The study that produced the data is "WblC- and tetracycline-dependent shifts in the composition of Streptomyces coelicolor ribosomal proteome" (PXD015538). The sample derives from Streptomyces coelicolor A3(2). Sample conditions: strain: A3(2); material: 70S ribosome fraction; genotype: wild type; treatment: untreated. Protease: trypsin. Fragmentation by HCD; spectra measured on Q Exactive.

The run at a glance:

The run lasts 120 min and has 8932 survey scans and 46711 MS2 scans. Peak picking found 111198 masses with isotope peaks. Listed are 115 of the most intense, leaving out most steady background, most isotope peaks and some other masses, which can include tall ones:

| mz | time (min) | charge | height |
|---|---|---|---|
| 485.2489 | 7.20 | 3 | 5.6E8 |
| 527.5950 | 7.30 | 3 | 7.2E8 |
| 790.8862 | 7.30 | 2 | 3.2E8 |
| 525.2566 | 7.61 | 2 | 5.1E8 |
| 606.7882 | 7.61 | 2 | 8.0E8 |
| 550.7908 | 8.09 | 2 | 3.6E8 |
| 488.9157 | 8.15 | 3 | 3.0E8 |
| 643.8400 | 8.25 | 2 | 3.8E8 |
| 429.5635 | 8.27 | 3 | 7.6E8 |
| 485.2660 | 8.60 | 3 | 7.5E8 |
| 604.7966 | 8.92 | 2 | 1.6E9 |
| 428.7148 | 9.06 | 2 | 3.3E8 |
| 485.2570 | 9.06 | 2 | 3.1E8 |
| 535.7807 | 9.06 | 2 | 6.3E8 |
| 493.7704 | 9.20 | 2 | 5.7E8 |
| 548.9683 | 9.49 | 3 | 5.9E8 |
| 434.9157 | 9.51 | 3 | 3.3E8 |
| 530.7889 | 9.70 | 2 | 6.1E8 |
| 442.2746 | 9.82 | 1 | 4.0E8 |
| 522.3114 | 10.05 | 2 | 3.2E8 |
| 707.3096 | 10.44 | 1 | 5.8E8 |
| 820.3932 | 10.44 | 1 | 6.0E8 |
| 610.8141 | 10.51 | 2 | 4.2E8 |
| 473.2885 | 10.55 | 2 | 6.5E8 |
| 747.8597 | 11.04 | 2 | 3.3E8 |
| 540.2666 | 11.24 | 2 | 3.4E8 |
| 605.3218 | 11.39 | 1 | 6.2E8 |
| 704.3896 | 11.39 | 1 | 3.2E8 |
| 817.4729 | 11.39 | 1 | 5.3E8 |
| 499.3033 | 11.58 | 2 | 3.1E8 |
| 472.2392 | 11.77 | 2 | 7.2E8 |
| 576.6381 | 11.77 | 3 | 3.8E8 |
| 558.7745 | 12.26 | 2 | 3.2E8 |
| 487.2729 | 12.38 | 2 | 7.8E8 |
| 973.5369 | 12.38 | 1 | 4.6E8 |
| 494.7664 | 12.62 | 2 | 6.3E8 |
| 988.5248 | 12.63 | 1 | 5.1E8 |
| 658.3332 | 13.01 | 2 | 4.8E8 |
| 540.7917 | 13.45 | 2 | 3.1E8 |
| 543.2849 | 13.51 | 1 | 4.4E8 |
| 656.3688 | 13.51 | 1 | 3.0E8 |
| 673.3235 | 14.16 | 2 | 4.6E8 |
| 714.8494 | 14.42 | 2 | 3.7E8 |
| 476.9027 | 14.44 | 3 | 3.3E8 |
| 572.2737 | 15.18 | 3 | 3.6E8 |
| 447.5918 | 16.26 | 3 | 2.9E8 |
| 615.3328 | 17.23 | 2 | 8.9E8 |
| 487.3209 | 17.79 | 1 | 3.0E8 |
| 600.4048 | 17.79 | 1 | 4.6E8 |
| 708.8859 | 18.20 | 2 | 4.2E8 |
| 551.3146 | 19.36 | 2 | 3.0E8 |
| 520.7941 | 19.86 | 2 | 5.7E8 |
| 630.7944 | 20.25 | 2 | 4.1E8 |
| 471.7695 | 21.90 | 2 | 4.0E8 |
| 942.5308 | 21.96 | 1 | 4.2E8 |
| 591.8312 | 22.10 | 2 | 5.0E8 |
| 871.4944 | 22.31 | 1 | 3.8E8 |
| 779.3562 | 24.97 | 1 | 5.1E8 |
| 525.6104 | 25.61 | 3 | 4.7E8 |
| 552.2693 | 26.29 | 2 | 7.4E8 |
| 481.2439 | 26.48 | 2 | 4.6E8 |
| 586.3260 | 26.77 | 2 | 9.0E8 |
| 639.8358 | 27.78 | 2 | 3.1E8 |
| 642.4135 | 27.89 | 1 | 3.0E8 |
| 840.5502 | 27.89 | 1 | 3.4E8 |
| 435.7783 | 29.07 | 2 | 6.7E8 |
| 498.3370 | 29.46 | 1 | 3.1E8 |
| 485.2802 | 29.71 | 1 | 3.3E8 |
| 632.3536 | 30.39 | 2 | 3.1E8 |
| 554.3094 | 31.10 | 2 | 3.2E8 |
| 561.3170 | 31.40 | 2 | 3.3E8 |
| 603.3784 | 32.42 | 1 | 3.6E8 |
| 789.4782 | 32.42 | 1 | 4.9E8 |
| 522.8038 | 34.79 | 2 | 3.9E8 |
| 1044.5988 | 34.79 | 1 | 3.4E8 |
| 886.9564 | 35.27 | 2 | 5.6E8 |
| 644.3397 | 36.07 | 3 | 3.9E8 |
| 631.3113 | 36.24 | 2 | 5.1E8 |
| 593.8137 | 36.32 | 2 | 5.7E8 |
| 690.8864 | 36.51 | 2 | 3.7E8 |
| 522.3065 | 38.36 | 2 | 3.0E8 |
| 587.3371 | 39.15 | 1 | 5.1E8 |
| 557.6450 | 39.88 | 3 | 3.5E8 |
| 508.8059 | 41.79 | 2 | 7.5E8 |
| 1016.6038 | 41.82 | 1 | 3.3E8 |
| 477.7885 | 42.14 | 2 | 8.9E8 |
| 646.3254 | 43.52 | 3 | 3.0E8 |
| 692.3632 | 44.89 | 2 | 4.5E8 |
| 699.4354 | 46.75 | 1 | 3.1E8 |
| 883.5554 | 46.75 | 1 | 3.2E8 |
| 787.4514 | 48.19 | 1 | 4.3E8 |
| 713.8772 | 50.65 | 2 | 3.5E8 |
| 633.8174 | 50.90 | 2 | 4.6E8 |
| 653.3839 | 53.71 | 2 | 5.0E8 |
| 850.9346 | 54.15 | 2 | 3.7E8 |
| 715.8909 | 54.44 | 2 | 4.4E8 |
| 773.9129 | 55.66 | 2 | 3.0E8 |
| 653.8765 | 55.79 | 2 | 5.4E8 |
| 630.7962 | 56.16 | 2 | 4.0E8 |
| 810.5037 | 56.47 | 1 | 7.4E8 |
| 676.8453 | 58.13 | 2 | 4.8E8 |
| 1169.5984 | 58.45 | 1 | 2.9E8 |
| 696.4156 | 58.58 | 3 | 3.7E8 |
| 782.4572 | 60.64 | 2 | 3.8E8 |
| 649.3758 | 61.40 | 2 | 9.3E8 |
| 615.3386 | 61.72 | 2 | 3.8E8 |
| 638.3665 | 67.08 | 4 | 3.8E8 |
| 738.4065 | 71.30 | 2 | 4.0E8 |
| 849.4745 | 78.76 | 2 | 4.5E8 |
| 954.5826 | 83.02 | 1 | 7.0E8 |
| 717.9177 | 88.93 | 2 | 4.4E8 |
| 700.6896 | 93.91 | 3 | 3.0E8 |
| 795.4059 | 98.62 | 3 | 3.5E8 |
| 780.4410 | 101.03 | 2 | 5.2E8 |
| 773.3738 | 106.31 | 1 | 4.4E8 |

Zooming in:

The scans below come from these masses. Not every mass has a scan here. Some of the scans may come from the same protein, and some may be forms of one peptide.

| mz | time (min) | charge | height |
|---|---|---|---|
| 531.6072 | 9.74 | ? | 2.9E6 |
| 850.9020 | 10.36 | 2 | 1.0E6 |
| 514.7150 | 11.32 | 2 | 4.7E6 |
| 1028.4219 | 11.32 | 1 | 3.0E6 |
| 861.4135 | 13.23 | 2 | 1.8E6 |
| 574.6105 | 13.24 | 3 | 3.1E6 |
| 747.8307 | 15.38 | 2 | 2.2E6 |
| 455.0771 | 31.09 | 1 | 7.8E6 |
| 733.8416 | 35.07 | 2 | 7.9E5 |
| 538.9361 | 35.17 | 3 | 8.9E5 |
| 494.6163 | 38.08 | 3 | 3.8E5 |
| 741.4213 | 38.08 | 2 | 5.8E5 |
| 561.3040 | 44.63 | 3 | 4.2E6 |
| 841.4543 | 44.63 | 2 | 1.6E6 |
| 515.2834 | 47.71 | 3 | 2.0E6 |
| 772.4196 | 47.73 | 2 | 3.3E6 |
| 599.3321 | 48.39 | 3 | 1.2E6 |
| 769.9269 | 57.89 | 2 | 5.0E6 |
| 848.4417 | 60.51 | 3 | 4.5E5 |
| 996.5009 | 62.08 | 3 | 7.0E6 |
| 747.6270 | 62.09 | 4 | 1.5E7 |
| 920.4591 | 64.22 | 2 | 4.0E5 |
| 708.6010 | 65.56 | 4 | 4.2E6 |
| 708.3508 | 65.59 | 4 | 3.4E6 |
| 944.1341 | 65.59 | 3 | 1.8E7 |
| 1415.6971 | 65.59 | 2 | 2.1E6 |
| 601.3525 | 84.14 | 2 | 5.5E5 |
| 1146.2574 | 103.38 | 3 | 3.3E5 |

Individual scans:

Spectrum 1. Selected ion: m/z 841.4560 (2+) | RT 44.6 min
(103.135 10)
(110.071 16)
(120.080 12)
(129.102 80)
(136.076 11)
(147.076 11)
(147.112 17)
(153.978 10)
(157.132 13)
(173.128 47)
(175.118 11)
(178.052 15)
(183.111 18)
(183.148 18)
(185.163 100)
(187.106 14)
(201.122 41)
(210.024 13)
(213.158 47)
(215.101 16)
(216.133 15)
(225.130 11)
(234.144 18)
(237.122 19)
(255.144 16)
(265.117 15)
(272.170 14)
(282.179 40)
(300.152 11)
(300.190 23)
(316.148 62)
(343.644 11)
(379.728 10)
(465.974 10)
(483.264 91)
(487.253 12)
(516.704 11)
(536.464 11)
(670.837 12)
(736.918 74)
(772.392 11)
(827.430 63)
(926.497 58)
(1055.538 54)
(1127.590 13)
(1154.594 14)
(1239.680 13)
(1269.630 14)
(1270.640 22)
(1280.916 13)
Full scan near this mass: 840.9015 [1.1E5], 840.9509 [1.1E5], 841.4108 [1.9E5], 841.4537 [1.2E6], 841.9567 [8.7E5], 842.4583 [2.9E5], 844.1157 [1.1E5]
Best match: VISLDVEVSKEPNPR (prob. 0.99)
Peak assignments: 185.163 is a2; 483.264 is y4; 827.430 is y7; 316.148 is int SLD; 926.497 is y8; 1055.538 is y9; 173.128 is int IS-CO; 213.158 is b2; 201.122 is int IS; 282.179 is b3-H2O; 300.190 is b3; 1270.640 is y11 M+1; 183.111 is int IS-H2O; 215.101 is int DV; 255.144 is y2-NH3; 216.133 is int SK; 272.170 is y2; 1269.630 is y11; 187.106 is int VS; 175.118 is y1

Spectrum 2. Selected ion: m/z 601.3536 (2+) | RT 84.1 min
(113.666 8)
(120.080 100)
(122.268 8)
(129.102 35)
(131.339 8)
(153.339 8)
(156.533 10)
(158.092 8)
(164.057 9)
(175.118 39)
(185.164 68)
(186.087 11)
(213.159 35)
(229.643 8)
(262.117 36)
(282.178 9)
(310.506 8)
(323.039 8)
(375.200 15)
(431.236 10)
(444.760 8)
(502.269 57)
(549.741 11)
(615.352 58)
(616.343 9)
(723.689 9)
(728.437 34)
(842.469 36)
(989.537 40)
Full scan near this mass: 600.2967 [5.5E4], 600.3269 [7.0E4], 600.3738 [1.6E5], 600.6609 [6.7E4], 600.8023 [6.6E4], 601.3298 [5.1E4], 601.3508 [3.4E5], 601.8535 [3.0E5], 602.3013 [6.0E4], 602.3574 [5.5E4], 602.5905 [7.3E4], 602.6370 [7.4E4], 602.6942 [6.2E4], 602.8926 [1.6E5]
Best match: VLFNLLANAAR (prob. 0.99)
Peak assignments: 120.080 is immonium F; 185.164 is a2; 615.352 is y6; 502.269 is y5; 989.537 is y9; 175.118 is y1; 842.469 is y8; 262.117 is int FN; 213.159 is b2; 728.437 is y7; 375.200 is int LFN; 186.087 is int AN; 431.236 is y4; 158.092 is y1-NH3

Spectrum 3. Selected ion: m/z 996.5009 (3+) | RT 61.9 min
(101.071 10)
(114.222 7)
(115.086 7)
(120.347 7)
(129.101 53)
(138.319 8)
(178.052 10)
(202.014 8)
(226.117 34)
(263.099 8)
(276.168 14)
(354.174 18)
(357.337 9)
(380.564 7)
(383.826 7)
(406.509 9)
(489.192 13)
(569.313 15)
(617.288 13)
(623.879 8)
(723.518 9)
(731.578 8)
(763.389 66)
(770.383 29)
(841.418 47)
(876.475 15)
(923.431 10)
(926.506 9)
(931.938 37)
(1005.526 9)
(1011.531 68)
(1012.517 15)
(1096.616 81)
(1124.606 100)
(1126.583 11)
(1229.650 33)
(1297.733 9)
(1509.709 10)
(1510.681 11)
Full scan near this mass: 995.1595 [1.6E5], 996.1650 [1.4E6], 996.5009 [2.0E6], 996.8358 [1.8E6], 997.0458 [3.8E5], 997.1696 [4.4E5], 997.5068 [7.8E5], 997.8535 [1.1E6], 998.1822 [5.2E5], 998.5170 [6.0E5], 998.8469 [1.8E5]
Best match: RAAAAQSGGALGLPQQGGQDFELPDEFKK at M+1 (prob. 0.90)
Peak assignments: 1124.606 is b13; 1096.616 is a13; 1011.531 is b12; 763.389 is y6; 129.101 is y1-H2O; 841.418 is b10; 931.938 is y16++; 226.117 is int PQ; 770.383 is b9; 354.174 is int PQQ; 876.475 is y7; 569.313 is b6; 276.168 is y4++; 489.192 is int PDEF; 617.288 is int PDEFK; 1509.709 is y13; 923.431 is y16-NH3++; 101.071 is immonium Q; 1005.526 is y8; 263.099 is int DF

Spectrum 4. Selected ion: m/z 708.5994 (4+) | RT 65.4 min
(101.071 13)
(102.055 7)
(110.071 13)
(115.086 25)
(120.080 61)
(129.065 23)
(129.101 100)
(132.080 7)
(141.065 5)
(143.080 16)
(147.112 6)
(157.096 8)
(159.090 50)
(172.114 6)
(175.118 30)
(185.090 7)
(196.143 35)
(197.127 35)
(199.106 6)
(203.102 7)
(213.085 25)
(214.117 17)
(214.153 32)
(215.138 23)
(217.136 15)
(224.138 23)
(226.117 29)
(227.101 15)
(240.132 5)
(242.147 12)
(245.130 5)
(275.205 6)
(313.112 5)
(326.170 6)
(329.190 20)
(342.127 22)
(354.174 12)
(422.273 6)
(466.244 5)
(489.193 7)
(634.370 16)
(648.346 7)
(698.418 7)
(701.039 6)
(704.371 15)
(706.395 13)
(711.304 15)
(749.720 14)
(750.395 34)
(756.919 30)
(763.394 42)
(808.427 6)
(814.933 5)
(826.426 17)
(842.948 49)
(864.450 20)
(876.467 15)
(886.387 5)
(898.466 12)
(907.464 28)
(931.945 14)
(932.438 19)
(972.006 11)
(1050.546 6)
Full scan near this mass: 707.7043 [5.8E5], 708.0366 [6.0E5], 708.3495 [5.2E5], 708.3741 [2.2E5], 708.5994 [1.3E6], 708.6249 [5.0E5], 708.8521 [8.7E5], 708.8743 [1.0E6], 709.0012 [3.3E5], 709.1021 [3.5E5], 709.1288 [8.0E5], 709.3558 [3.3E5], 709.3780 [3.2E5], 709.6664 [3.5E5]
Best match: AAAAQSGGALGLPQQGGQDFELPDEFKK at M+1 (prob. 0.40); or AAAAQ[Deamidated]SGGALGLPQQGGQDFELPDEFKK (prob. 0.15); or AAAAQSGGALGLPQQGGQ[Deamidated]DFELPDEFKK (prob. 0.10); or AAAAQSGGALGLPQ[Deamidated]QGGQDFELPDEFKK (prob. 0.10); or something else (prob. 0.25)
The extra dalton could be deamidation or an isotope peak.
Peak assignments (best match): 129.101 is y1-H2O; 120.080 is immonium F; 763.394 is y6; 115.086 is a2; 932.438 is y16++ M+1; 214.117 is b3; 143.080 is b2; 931.945 is y16++; 101.071 is immonium Q; 102.055 is immonium E; 147.112 is y1; 422.273 is y3; 275.205 is y2

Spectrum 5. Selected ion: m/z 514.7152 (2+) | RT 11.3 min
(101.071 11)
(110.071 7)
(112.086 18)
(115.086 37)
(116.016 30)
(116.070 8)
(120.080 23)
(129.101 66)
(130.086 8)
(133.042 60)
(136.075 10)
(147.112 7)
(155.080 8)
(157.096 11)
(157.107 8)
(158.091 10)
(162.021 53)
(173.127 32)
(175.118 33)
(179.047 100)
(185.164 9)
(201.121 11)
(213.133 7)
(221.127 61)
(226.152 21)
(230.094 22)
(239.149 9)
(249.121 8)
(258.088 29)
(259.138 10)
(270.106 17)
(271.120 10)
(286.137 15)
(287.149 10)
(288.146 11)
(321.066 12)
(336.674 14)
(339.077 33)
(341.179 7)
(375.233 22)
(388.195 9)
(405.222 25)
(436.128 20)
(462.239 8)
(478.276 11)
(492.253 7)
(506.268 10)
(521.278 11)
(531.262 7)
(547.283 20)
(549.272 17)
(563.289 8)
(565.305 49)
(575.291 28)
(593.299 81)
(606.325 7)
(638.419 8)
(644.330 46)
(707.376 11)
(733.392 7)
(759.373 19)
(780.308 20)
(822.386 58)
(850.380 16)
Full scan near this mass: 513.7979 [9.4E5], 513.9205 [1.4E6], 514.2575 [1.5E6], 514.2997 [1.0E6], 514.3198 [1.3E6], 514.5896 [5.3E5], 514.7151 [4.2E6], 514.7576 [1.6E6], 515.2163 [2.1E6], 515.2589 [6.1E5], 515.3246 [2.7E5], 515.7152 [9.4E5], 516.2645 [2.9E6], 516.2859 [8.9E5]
Best match: TFRTSPC[Carbamidomethyl]C[Carbamidomethyl] (prob. 0.99)
Peak assignments: 179.047 is y1; 593.299 is b5; 221.127 is a2; 133.042 is immonium C(cam); 822.386 is a7; 565.305 is a5; 339.077 is y2; 575.291 is b5-H2O; 405.222 is b3; 120.080 is immonium F; 436.128 is y3; 780.308 is y6; 112.086 is immonium R-NH3; 850.380 is b7; 286.137 is int TSP; 336.674 is b6-H2O++; 321.066 is y2-H2O; 478.276 is a4; 288.146 is b5-H2O++; 506.268 is b4; 388.195 is b3-NH3; 249.121 is b2; 492.253 is int FRTS

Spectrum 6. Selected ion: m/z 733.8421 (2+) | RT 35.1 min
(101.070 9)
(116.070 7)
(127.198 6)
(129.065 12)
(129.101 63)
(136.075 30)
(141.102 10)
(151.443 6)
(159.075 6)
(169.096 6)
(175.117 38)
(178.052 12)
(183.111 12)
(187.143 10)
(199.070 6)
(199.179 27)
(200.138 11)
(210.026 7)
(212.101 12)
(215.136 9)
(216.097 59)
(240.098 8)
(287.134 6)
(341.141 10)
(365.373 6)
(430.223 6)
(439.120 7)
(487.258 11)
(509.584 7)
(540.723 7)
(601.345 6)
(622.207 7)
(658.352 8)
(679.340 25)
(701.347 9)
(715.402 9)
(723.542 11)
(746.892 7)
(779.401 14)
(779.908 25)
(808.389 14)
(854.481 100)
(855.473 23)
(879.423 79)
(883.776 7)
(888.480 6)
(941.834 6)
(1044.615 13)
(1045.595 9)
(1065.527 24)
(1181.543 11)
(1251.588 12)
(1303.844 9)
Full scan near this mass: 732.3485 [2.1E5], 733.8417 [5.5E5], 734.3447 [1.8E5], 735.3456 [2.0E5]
Best match: TNADSVAEFAAGGTR (prob. 0.99)
Peak assignments: 879.423 is y9; 216.097 is b2; 175.117 is y1; 679.340 is y7; 1065.527 is y11; 808.389 is y8; 1251.588 is y13; 199.070 is b2-NH3; 287.134 is b3

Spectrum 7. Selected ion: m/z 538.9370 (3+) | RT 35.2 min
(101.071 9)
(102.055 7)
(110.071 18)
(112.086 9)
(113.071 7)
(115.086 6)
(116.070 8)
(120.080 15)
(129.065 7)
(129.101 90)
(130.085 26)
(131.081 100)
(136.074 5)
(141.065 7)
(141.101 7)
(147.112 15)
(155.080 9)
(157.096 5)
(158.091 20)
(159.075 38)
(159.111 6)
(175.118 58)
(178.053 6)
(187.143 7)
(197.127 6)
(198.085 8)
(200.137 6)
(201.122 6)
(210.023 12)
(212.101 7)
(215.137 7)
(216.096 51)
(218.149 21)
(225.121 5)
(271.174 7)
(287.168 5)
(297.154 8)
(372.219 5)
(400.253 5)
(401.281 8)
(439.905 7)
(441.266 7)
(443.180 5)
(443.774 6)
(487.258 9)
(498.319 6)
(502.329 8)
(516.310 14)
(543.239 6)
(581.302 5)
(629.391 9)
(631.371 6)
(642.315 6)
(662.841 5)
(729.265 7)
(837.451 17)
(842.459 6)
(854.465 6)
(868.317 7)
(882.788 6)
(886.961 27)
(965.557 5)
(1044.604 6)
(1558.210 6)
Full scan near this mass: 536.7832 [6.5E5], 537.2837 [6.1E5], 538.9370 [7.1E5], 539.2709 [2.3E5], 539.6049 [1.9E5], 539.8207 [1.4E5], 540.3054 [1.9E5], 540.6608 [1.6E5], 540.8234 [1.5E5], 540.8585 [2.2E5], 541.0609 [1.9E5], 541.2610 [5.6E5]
Best match: [Gln->pyro-Glu]-QADRC[Carbamidomethyl]DRVEITLR (prob. 0.99)
Peak assignments: 175.118 is y1; 158.091 is y1-NH3; 101.071 is immonium Q; 112.086 is immonium R-NH3; 155.080 is a2; 502.329 is y4; 271.174 is y2-NH3; 729.265 is b6; 439.905 is y10+++; 102.055 is immonium E; 443.774 is y7++; 631.371 is y5; 443.180 is b7++; 581.302 is y9++; 372.219 is y3-NH3

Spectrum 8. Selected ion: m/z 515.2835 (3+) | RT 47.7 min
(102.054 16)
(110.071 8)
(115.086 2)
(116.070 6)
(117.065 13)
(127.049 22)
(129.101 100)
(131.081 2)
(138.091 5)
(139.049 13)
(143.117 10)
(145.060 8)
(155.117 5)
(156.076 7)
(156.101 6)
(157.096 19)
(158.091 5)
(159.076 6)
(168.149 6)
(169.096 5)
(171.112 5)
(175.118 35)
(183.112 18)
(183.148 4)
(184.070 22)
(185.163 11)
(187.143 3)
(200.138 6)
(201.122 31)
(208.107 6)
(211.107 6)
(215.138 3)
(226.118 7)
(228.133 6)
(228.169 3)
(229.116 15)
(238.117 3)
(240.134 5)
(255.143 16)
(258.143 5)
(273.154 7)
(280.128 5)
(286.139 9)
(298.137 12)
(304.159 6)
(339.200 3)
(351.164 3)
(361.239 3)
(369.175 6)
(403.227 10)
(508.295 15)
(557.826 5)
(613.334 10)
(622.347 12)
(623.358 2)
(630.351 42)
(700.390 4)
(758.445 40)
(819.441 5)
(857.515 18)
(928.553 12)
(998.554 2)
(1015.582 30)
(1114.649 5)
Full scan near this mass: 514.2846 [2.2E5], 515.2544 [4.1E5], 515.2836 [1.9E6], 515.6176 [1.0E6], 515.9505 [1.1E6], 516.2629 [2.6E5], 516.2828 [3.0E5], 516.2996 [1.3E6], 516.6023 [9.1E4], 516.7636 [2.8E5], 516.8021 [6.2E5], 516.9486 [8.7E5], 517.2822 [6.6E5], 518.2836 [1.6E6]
Best match: GSGVEVSAVKNLVER (prob. 0.99)
Peak assignments: 129.101 is int GV-CO; 630.351 is y5; 758.445 is y6; 175.118 is y1; 201.122 is int VE-CO; 1015.582 is y9; 184.070 is b3-H2O; 127.049 is b2-H2O; 157.096 is int GV; 857.515 is y7; 102.054 is immonium E; 508.295 is y9++; 229.116 is int VE; 117.065 is a2; 928.553 is y8; 622.347 is y11++; 403.227 is y3; 143.117 is int AV-CO; 286.139 is int GVE; 145.060 is b2; 211.107 is int VE-H2O; 159.076 is int SA; 304.159 is y2; 228.133 is int NL; 200.138 is int NL-CO; 1114.649 is y10; 258.143 is int VSA; 158.091 is y1-NH3; 240.134 is int VSA-H2O; 557.826 is y10++; 171.112 is int AV; 700.390 is y13++; 228.169 is int VK; 131.081 is int SA-CO; 998.554 is y9-NH3

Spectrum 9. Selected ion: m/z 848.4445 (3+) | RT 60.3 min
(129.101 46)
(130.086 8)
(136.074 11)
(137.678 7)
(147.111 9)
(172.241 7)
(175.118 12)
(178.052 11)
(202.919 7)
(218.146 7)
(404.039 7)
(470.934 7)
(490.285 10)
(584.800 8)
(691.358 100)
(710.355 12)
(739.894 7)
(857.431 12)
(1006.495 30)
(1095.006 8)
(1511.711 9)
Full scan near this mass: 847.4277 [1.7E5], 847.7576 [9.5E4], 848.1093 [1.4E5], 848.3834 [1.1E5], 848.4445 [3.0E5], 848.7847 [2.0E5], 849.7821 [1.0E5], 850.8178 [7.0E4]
Best match: EALVNIRAEAGGVDAADFAEKLQR (prob. 0.60); or something else (prob. 0.40)
Peak assignments: 175.118 is y1; 710.355 is y13++

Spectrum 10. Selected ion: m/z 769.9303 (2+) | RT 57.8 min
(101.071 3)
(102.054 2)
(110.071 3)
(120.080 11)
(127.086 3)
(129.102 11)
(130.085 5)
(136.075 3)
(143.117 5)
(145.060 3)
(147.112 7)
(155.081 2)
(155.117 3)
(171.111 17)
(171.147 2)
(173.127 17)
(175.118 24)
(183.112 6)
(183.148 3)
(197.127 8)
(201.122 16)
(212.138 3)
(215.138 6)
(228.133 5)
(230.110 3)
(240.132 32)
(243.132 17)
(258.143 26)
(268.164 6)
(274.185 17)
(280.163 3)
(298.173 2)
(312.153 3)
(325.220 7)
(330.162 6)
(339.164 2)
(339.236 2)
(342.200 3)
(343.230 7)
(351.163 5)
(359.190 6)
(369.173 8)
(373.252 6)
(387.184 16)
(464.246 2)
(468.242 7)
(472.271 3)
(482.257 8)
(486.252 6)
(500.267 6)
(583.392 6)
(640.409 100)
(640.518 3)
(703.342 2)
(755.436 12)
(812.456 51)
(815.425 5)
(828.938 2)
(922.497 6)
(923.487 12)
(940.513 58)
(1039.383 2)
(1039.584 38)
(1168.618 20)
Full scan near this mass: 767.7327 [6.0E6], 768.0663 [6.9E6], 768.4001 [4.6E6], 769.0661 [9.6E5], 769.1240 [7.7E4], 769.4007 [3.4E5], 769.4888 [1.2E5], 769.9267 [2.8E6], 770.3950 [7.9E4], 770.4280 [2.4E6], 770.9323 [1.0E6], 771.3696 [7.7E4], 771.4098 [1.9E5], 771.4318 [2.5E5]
Best match: IGSLEVQGDGPLVVR (prob. 0.90)
Peak assignments: 640.409 is y6; 940.513 is y9; 812.456 is y8; 1039.584 is y10; 240.132 is b3-H2O; 258.143 is b3; 175.118 is y1; 1168.618 is y11; 173.127 is int SL-CO; 171.111 is b2; 274.185 is y2; 243.132 is int LE; 387.184 is int GSLE; 201.122 is int SL; 755.436 is y7; 923.487 is y9-NH3; 482.257 is b5-H2O; 215.138 is int LE-CO; 373.252 is y3; 330.162 is int SLE; 583.392 is y5; 922.497 is y9-H2O; 268.164 is int GPL; 183.112 is int SL-H2O; 500.267 is b5; 143.117 is a2; 228.133 is int VQ; 312.153 is int SLE-H2O; 472.271 is a5; 101.071 is immonium Q; 127.086 is int GP-CO; 342.200 is int LEV; 145.060 is int GS; 155.081 is int GP; 102.054 is immonium E

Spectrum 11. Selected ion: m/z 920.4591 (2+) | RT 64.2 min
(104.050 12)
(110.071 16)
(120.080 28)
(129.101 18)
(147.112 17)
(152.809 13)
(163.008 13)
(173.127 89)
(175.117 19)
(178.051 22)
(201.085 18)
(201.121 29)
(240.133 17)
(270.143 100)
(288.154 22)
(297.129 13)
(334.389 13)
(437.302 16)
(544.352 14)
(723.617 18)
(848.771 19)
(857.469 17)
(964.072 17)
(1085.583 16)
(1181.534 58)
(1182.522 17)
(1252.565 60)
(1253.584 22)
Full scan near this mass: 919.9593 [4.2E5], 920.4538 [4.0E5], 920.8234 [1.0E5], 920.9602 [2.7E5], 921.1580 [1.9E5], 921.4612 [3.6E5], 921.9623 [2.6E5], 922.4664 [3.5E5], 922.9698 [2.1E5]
Best match: unassigned

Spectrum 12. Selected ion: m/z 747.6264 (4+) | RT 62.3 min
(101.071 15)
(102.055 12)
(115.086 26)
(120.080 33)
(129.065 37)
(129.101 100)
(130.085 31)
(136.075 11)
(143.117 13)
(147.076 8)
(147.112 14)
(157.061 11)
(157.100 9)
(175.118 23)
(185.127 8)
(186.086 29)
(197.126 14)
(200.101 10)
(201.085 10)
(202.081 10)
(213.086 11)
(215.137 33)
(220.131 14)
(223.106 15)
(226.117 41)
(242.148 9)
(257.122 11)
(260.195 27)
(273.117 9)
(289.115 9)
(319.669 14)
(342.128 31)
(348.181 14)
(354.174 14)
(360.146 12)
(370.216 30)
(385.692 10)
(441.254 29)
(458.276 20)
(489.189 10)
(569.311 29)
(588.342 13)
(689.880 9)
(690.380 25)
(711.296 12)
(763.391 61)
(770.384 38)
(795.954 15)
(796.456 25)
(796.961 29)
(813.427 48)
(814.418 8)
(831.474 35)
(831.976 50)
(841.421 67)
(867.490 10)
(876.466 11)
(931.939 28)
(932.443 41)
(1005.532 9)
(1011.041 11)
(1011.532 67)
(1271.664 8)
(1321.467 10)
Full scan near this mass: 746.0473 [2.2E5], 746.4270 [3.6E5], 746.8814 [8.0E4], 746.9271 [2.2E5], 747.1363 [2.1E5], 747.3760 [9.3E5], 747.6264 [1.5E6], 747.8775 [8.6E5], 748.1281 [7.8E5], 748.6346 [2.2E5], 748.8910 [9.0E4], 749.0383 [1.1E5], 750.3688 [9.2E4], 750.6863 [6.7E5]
Best match: RAAAAQSGGALGLPQQGGQDFELPDEFKK at M+1 (prob. 0.85); or something else (prob. 0.15)
Peak assignments: 129.101 is y1-H2O; 841.421 is b10; 1011.532 is b12; 763.391 is y6; 813.427 is a10; 932.443 is y16++ M+1; 770.384 is b9; 120.080 is immonium F; 130.085 is y1-NH3; 342.128 is int PDE; 370.216 is b4; 569.311 is b6; 186.086 is int GGA; 441.254 is b5; 931.939 is y16++; 101.071 is immonium Q; 319.669 is b7-H2O++; 354.174 is int PQQ; 147.112 is y1; 348.181 is b8-H2O++; 102.055 is immonium E; 876.466 is y7; 202.081 is int SGG; 385.692 is b9++; 242.148 is int GAL; 273.117 is int QSG

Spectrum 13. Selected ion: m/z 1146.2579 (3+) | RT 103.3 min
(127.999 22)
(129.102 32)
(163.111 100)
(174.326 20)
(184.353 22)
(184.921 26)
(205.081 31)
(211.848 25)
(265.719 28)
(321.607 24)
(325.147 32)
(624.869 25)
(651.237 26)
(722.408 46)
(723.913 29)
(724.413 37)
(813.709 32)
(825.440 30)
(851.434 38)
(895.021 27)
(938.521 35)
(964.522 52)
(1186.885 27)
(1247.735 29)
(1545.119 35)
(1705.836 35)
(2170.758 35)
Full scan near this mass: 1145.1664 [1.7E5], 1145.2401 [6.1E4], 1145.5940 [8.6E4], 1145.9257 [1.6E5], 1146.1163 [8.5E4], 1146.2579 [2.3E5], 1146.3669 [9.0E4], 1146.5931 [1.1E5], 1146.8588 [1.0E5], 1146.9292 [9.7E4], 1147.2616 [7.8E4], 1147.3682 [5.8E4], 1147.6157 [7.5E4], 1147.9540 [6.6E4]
Best match: VGEGAGGLLALPLVQAAASLAAELPTTADGEAVTDGE at M+2 (prob. 0.60); or something else (prob. 0.40)
Peak assignments: 938.521 is b11; 325.147 is b4-H2O; 129.102 is a2; 205.081 is y2; 825.440 is b10; 1247.735 is b14

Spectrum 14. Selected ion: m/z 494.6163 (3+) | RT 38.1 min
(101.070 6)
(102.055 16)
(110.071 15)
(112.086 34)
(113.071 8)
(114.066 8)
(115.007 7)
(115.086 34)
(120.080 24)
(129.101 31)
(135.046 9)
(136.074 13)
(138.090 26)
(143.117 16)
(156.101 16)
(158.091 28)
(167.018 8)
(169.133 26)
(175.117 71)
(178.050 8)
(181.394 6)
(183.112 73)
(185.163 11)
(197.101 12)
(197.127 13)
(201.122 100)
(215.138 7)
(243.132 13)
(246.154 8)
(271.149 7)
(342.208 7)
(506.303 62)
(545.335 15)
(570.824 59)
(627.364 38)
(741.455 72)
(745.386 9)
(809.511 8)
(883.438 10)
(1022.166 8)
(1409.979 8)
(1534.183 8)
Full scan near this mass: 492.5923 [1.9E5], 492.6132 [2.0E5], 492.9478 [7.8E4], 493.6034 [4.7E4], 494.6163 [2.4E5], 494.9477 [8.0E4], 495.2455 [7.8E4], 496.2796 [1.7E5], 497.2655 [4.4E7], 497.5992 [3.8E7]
Best match: EVLEGGRPVSVLAR (prob. 0.99)
Peak assignments: 201.122 is a2; 741.455 is y7; 175.117 is y1; 506.303 is y10++; 570.824 is y11++; 627.364 is y12++; 112.086 is immonium R-NH3; 158.091 is y1-NH3; 169.133 is int PV-CO; 102.055 is a1; 545.335 is y5; 243.132 is int LE; 197.127 is int PV; 246.154 is y2; 342.208 is y3-NH3; 215.138 is int LE-CO; 271.149 is int GGR

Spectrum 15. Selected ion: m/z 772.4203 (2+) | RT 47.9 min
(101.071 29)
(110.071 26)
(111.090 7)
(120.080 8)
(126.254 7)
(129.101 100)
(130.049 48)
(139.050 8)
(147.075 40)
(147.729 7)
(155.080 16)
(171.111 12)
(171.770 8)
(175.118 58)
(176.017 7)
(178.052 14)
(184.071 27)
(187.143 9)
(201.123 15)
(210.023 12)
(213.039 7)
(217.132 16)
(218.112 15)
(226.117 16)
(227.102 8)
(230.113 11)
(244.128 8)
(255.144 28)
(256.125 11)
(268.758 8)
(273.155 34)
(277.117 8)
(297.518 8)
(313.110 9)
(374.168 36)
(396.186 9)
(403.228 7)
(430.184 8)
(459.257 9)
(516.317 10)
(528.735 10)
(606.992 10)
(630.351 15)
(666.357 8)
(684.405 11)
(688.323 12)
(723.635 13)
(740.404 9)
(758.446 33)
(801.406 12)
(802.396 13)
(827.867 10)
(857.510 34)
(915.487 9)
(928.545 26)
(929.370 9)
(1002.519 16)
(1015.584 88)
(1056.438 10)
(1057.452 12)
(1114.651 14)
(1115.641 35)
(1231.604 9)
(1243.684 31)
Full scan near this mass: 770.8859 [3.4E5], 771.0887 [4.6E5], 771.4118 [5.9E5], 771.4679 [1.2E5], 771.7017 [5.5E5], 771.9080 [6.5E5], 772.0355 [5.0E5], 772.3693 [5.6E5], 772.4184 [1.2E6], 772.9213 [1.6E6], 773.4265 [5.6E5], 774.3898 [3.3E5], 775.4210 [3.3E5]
The same neutral mass as scan 8, at another charge and at about the same time. Recurring here: scan 8's y1, y3, y5, y6, y7, y8, y9 and y10.
Best match: GSGVEVSAVKNLVER (prob. 0.99)
Peak assignments: 1015.584 is y9; 175.118 is y1; 857.510 is y7; 758.446 is y6; 1243.684 is y11; 184.071 is b3-H2O; 928.545 is y8; 226.117 is int SGV-H2O; 630.351 is y5; 1114.651 is y10; 516.317 is y4; 244.128 is int SGV; 430.184 is b5; 403.228 is y3

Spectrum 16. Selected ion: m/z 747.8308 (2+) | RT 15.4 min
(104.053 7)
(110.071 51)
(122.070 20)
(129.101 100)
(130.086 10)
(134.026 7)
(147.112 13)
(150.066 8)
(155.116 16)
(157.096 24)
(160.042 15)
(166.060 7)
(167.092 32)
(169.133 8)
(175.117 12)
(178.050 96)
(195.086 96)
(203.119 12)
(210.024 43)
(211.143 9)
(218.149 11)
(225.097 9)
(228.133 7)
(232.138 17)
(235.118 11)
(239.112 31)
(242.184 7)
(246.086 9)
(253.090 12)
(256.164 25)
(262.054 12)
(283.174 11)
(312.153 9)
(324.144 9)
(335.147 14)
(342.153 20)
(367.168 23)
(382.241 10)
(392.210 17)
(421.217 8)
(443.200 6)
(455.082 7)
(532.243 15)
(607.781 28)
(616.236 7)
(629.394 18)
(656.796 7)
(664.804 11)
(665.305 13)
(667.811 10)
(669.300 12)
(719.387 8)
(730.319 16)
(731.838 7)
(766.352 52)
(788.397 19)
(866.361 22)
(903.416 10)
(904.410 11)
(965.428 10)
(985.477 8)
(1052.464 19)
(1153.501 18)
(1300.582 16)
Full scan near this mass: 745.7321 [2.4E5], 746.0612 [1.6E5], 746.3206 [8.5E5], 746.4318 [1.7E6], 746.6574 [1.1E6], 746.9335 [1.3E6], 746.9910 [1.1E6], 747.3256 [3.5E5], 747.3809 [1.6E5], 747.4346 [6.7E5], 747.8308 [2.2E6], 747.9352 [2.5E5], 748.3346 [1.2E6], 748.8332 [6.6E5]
Best match: GHFTSVTAETEC[Carbamidomethyl]R (prob. 0.99)
Peak assignments: 195.086 is b2; 110.071 is immonium H; 167.092 is a2; 866.361 is y7; 342.153 is b3; 1052.464 is y9; 1153.501 is y10; 1300.582 is y11; 335.147 is y2; 175.117 is y1; 965.428 is y8; 324.144 is b3-H2O; 443.200 is b4

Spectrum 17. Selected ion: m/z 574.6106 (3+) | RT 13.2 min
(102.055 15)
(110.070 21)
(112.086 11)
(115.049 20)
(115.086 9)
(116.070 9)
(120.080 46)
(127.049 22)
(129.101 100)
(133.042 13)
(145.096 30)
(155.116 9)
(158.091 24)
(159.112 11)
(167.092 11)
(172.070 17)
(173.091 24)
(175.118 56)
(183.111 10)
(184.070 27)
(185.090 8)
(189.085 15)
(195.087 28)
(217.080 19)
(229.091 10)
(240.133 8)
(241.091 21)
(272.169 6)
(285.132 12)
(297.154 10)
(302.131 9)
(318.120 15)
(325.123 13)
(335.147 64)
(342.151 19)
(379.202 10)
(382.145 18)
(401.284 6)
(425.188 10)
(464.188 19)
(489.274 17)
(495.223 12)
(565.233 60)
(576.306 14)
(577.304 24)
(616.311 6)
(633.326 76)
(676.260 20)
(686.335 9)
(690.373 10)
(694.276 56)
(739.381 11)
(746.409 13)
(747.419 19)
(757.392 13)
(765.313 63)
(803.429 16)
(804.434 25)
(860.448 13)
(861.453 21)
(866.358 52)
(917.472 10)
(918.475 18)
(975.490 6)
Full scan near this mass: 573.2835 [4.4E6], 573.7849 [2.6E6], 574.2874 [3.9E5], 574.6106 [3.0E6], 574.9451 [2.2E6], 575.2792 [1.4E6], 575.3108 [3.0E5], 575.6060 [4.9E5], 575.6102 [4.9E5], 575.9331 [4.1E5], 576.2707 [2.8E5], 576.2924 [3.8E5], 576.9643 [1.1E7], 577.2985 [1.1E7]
Compared with scan 16, this peptide measures about 227.16 Da heavier. Recurring here: that scan's y1, y2 and y7.
Best match: VKGHFTSVTAETEC[Carbamidomethyl]R (prob. 0.98)
Peak assignments: 335.147 is y2; 765.313 is y6; 565.233 is y4; 694.276 is y5; 175.118 is y1; 866.358 is y7; 120.080 is immonium F; 158.091 is y1-NH3; 110.070 is immonium H; 676.260 is y5-H2O; 464.188 is y3; 342.151 is int GHF; 102.055 is immonium E; 318.120 is y2-NH3; 133.042 is immonium C(cam); 757.392 is b7; 739.381 is b7-H2O; 112.086 is immonium R-NH3; 379.202 is b7++; 302.131 is int TAE

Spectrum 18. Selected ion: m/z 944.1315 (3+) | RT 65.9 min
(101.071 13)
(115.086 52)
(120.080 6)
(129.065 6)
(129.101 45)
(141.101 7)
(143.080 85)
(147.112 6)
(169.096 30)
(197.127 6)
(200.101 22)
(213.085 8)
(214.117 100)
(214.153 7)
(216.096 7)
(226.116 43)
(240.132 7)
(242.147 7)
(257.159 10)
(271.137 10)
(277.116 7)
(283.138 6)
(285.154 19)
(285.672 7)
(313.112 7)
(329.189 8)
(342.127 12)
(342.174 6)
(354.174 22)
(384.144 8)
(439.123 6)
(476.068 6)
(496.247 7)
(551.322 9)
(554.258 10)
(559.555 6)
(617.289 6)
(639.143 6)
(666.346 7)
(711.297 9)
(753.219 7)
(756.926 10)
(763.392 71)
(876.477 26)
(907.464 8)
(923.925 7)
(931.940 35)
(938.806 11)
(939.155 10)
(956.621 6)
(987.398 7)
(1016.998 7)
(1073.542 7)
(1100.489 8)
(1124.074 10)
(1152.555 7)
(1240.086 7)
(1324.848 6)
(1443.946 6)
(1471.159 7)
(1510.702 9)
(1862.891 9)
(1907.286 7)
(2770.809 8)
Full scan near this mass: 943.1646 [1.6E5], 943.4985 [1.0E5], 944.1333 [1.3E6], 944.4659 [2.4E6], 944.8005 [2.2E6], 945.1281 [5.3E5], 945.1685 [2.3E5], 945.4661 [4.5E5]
Best match: AAAAQSGGALGLPQQGGQDFELPDEFKK (prob. 0.90)
Peak assignments: 214.117 is b3; 143.080 is b2; 763.392 is y6; 115.086 is a2; 129.101 is y1-H2O; 226.116 is int PQ; 931.940 is y16++; 876.477 is y7; 354.174 is int PQQ; 200.101 is int AQ; 285.154 is b4; 101.071 is immonium Q; 342.127 is int PDE; 257.159 is a4; 271.137 is int AAQ; 1862.891 is y16; 551.322 is y4; 213.085 is int PD; 242.147 is int GAL; 277.116 is int FE; 666.346 is y5; 1073.542 is y19++; 1016.998 is y18++; 216.096 is int QS; 617.289 is int PDEFK; 342.174 is int AAAQ; 129.065 is int GA; 120.080 is immonium F; 147.112 is y1

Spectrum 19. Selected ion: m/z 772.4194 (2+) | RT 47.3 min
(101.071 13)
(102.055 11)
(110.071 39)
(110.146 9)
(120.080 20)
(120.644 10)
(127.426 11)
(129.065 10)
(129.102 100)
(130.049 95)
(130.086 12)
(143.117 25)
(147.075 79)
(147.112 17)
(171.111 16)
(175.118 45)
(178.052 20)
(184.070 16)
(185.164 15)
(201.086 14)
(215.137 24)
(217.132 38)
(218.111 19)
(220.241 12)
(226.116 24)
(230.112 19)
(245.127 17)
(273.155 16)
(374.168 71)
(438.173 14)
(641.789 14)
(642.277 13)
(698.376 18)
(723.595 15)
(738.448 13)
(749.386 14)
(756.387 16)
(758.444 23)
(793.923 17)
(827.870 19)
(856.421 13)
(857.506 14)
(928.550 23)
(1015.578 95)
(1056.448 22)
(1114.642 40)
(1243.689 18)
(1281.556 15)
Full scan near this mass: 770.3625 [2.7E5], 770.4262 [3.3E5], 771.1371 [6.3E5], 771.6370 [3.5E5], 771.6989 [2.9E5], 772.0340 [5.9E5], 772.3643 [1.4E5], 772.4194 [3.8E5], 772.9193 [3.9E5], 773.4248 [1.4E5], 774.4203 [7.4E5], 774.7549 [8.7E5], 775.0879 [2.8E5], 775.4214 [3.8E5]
Same precursor as scan 15. Shared peaks include that scan's y1, y6, y7, y8, y9, y10 and y11.
Best match: GSGVEVSAVKNLVER (prob. 0.99)
Peak assignments: 1015.578 is y9; 175.118 is y1; 1114.642 is y10; 758.444 is y6; 928.550 is y8; 1243.689 is y11; 184.070 is b3-H2O; 857.506 is y7; 102.055 is immonium E

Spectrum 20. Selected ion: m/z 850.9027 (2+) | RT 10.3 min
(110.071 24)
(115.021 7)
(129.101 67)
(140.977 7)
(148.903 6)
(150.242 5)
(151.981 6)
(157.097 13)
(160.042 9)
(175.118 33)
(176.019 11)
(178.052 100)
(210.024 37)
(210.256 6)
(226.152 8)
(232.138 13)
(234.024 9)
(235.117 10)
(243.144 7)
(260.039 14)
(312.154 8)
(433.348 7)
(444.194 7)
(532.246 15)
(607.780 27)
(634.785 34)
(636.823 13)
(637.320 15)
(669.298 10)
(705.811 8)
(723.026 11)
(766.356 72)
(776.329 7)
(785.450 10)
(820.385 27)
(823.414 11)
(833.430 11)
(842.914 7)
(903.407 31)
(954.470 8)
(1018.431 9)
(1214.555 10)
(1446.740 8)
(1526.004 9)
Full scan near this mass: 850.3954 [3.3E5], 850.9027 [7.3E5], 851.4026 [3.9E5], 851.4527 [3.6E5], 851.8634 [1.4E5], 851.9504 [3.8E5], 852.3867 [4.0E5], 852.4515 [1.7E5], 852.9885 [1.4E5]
Best match: not identified

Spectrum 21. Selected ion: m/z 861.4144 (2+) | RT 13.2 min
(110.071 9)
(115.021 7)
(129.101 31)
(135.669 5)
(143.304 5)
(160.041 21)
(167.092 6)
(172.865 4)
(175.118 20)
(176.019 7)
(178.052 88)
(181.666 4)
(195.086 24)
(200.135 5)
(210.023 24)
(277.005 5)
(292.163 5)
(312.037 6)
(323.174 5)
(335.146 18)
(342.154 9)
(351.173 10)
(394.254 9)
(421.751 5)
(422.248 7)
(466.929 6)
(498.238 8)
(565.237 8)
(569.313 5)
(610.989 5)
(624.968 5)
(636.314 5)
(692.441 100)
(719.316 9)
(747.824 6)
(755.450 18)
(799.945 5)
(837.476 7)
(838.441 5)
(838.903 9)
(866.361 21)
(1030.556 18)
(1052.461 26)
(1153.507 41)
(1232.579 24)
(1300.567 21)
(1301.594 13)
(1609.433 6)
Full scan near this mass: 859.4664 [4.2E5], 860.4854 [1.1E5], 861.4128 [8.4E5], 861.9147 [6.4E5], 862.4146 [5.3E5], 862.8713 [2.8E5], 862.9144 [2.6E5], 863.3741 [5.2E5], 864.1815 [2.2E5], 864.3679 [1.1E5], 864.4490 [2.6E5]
The same neutral mass as scan 17, at another charge and at about the same time. The peaks in common include scan 17's y1, y2, y4 and y7.
Best match: VKGHFTSVTAETEC[Carbamidomethyl]R (prob. 0.99)
Peak assignments: 1153.507 is y10; 1052.461 is y9; 1300.567 is y11; 866.361 is y7; 175.118 is y1; 335.146 is y2; 110.071 is immonium H; 719.316 is y12++; 394.254 is a4; 342.154 is int GHF; 565.237 is y4; 422.248 is b4; 747.824 is y13++; 569.313 is b5; 838.441 is b8-H2O

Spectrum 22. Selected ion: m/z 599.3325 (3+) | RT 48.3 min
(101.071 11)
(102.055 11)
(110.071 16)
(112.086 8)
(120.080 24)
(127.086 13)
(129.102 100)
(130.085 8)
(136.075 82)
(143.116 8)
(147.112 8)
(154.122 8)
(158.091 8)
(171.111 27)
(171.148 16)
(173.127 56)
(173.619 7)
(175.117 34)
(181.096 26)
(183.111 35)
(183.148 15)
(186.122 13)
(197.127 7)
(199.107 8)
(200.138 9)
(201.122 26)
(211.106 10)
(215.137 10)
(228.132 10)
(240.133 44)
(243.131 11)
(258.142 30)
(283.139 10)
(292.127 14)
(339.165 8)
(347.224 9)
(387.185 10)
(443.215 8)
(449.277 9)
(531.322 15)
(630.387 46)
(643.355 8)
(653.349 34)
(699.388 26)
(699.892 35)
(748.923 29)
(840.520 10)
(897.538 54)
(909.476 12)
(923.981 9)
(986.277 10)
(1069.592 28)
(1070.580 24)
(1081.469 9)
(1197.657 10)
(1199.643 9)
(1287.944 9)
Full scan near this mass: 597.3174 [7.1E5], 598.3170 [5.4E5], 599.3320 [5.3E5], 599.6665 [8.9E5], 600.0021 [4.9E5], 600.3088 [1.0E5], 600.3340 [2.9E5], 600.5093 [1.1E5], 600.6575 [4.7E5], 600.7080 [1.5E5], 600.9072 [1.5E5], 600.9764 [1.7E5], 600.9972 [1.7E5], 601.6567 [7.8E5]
Against scan 10, this peptide measures about 257.13 Da heavier. Shared peaks include scan 10's b2 and b3. Moved by the same mass: scan 10's y2 to 531.322 (y4 here), y3 to 630.387 (y5 here), y5 to 840.520 (y7 here), y6 to 897.538 (y8 here), y8 to 1069.592 (y10 here).
Best match: IGSLEVQGDGPLVVREK (prob. 0.99)
Peak assignments: 129.102 is y1-H2O; 897.538 is y8; 630.387 is y5; 240.133 is b3-H2O; 258.142 is b3; 1069.592 is y10; 171.111 is b2; 531.322 is y4; 101.071 is immonium Q; 102.055 is immonium E; 1197.657 is y11; 840.520 is y7; 387.185 is int GSLE; 449.277 is y8++; 143.116 is a2; 130.085 is y1-NH3; 147.112 is y1; 112.086 is immonium R-NH3

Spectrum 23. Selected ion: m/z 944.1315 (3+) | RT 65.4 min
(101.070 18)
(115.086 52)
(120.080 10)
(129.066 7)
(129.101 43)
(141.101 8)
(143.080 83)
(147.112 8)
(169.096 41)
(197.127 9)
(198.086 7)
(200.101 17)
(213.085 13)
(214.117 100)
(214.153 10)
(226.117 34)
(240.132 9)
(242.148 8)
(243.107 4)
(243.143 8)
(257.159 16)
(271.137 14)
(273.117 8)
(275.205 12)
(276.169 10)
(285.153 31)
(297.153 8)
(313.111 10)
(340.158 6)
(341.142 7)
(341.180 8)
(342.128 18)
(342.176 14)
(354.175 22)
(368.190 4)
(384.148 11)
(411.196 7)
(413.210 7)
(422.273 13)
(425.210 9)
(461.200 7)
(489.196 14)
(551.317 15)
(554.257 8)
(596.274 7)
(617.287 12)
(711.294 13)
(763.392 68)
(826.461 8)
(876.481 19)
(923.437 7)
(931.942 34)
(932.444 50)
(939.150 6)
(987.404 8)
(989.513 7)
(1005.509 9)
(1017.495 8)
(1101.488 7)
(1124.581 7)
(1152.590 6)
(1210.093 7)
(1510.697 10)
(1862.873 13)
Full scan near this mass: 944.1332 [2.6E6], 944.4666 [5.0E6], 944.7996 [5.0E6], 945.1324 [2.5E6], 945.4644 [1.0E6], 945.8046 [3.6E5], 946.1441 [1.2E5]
Same precursor as scan 18. The peaks in common include that scan's b3, b4, y1, y4, y6, y7, y16 and y16++.
Best match: AAAAQSGGALGLPQQGGQDFELPDEFKK (prob. 0.90)
Peak assignments: 214.117 is b3; 143.080 is b2; 763.392 is y6; 115.086 is a2; 932.444 is y16++ M+1; 129.101 is y1-H2O; 931.942 is y16++; 226.117 is int PQ; 285.153 is b4; 354.175 is int PQQ; 876.481 is y7; 101.070 is immonium Q; 342.128 is int PDE; 200.101 is int AQ; 257.159 is a4; 551.317 is y4; 489.196 is int PDEF; 271.137 is int AAQ; 342.176 is int AAAQ; 213.085 is int PD; 1862.873 is y16; 422.273 is y3; 617.287 is int PDEFK; 275.205 is y2; 276.169 is int FK; 120.080 is immonium F; 1005.509 is y8; 242.148 is int GAL; 273.117 is int QSG; 147.112 is y1; 923.437 is y16-NH3++; 596.274 is b8-H2O; 413.210 is b5; 129.066 is int GA; 411.196 is int PQQG; 1152.590 is y9; 243.107 is int QGG

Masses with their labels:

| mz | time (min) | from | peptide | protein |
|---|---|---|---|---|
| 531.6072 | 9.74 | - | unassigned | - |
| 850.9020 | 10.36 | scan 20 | unassigned | - |
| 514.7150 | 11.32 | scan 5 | TFRTSPC[Carbamidomethyl]C[Carbamidomethyl] | - |
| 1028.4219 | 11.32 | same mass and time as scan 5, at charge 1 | TFRTSPC[Carbamidomethyl]C[Carbamidomethyl] | - |
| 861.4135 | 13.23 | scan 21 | VKGHFTSVTAETEC[Carbamidomethyl]R | Uncharacterized protein (Q9X8T3) |
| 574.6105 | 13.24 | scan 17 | VKGHFTSVTAETEC[Carbamidomethyl]R | Uncharacterized protein (Q9X8T3) |
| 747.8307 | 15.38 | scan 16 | GHFTSVTAETEC[Carbamidomethyl]R | Uncharacterized protein (Q9X8T3) |
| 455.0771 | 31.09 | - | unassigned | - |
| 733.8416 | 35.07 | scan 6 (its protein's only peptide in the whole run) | TNADSVAEFAAGGTR | Secreted solute binding protein (Q9X837) (rests on one peptide) |
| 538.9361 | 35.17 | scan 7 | [Gln->pyro-Glu]-QADRC[Carbamidomethyl]DRVEITLR | hpf |
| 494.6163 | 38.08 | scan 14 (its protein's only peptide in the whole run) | EVLEGGRPVSVLAR | cobT (rests on one peptide) |
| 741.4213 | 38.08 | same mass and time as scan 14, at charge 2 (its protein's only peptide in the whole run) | EVLEGGRPVSVLAR | cobT (rests on one peptide) |
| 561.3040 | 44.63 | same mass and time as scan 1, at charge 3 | VISLDVEVSKEPNPR | hpf |
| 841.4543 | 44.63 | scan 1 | VISLDVEVSKEPNPR | hpf |
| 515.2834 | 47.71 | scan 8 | GSGVEVSAVKNLVER | ffh |
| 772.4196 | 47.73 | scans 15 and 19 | GSGVEVSAVKNLVER | ffh |
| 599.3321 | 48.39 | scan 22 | IGSLEVQGDGPLVVREK | hpf |
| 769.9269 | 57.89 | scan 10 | IGSLEVQGDGPLVVR | hpf |
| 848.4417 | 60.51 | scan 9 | EALVNIRAEAGGVDAADFAEKLQR (uncertain) | prfB, if the peptide is right |
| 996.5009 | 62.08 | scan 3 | RAAAAQSGGALGLPQQGGQDFELPDEFKK at M+1 | ffh |
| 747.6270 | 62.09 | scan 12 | RAAAAQSGGALGLPQQGGQDFELPDEFKK at M+1 | ffh |
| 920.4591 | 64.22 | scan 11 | unassigned | - |
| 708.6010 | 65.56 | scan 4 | AAAAQSGGALGLPQQGGQDFELPDEFKK at M+1 (only a guess) | ffh, if the peptide is right |
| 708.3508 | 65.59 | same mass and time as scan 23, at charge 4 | AAAAQSGGALGLPQQGGQDFELPDEFKK | ffh |
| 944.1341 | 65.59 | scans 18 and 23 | AAAAQSGGALGLPQQGGQDFELPDEFKK | ffh |
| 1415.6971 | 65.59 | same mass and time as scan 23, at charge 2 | AAAAQSGGALGLPQQGGQDFELPDEFKK | ffh |
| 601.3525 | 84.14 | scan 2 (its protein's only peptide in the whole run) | VLFNLLANAAR | cseC (rests on one peptide) |
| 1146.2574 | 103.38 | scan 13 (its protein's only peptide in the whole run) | VGEGAGGLLALPLVQAAASLAAELPTTADGEAVTDGE at M+2 (uncertain) | cobT, if the peptide is right (rests on one peptide) |

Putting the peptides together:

- Scans 1, 7, 10 and 22: 4 peptides of Ribosome hibernation promoting factor (hpf, Q9KYX2). These scans cover residues 60-87 and 168-184 of its 254 residues.
- Scans 3, 8, 12, 15, 18, 19 and 23: 3 peptides of Signal recognition particle protein (ffh, O69874). These scans cover residues 442-456 and 519-547 of its 550 residues. Scan 4 may belong here too.
- Scans 16, 17 and 21: 2 peptides of Uncharacterized protein (SCO3897, Q9X8T3). These scans cover residues 158-172 of its 197 residues.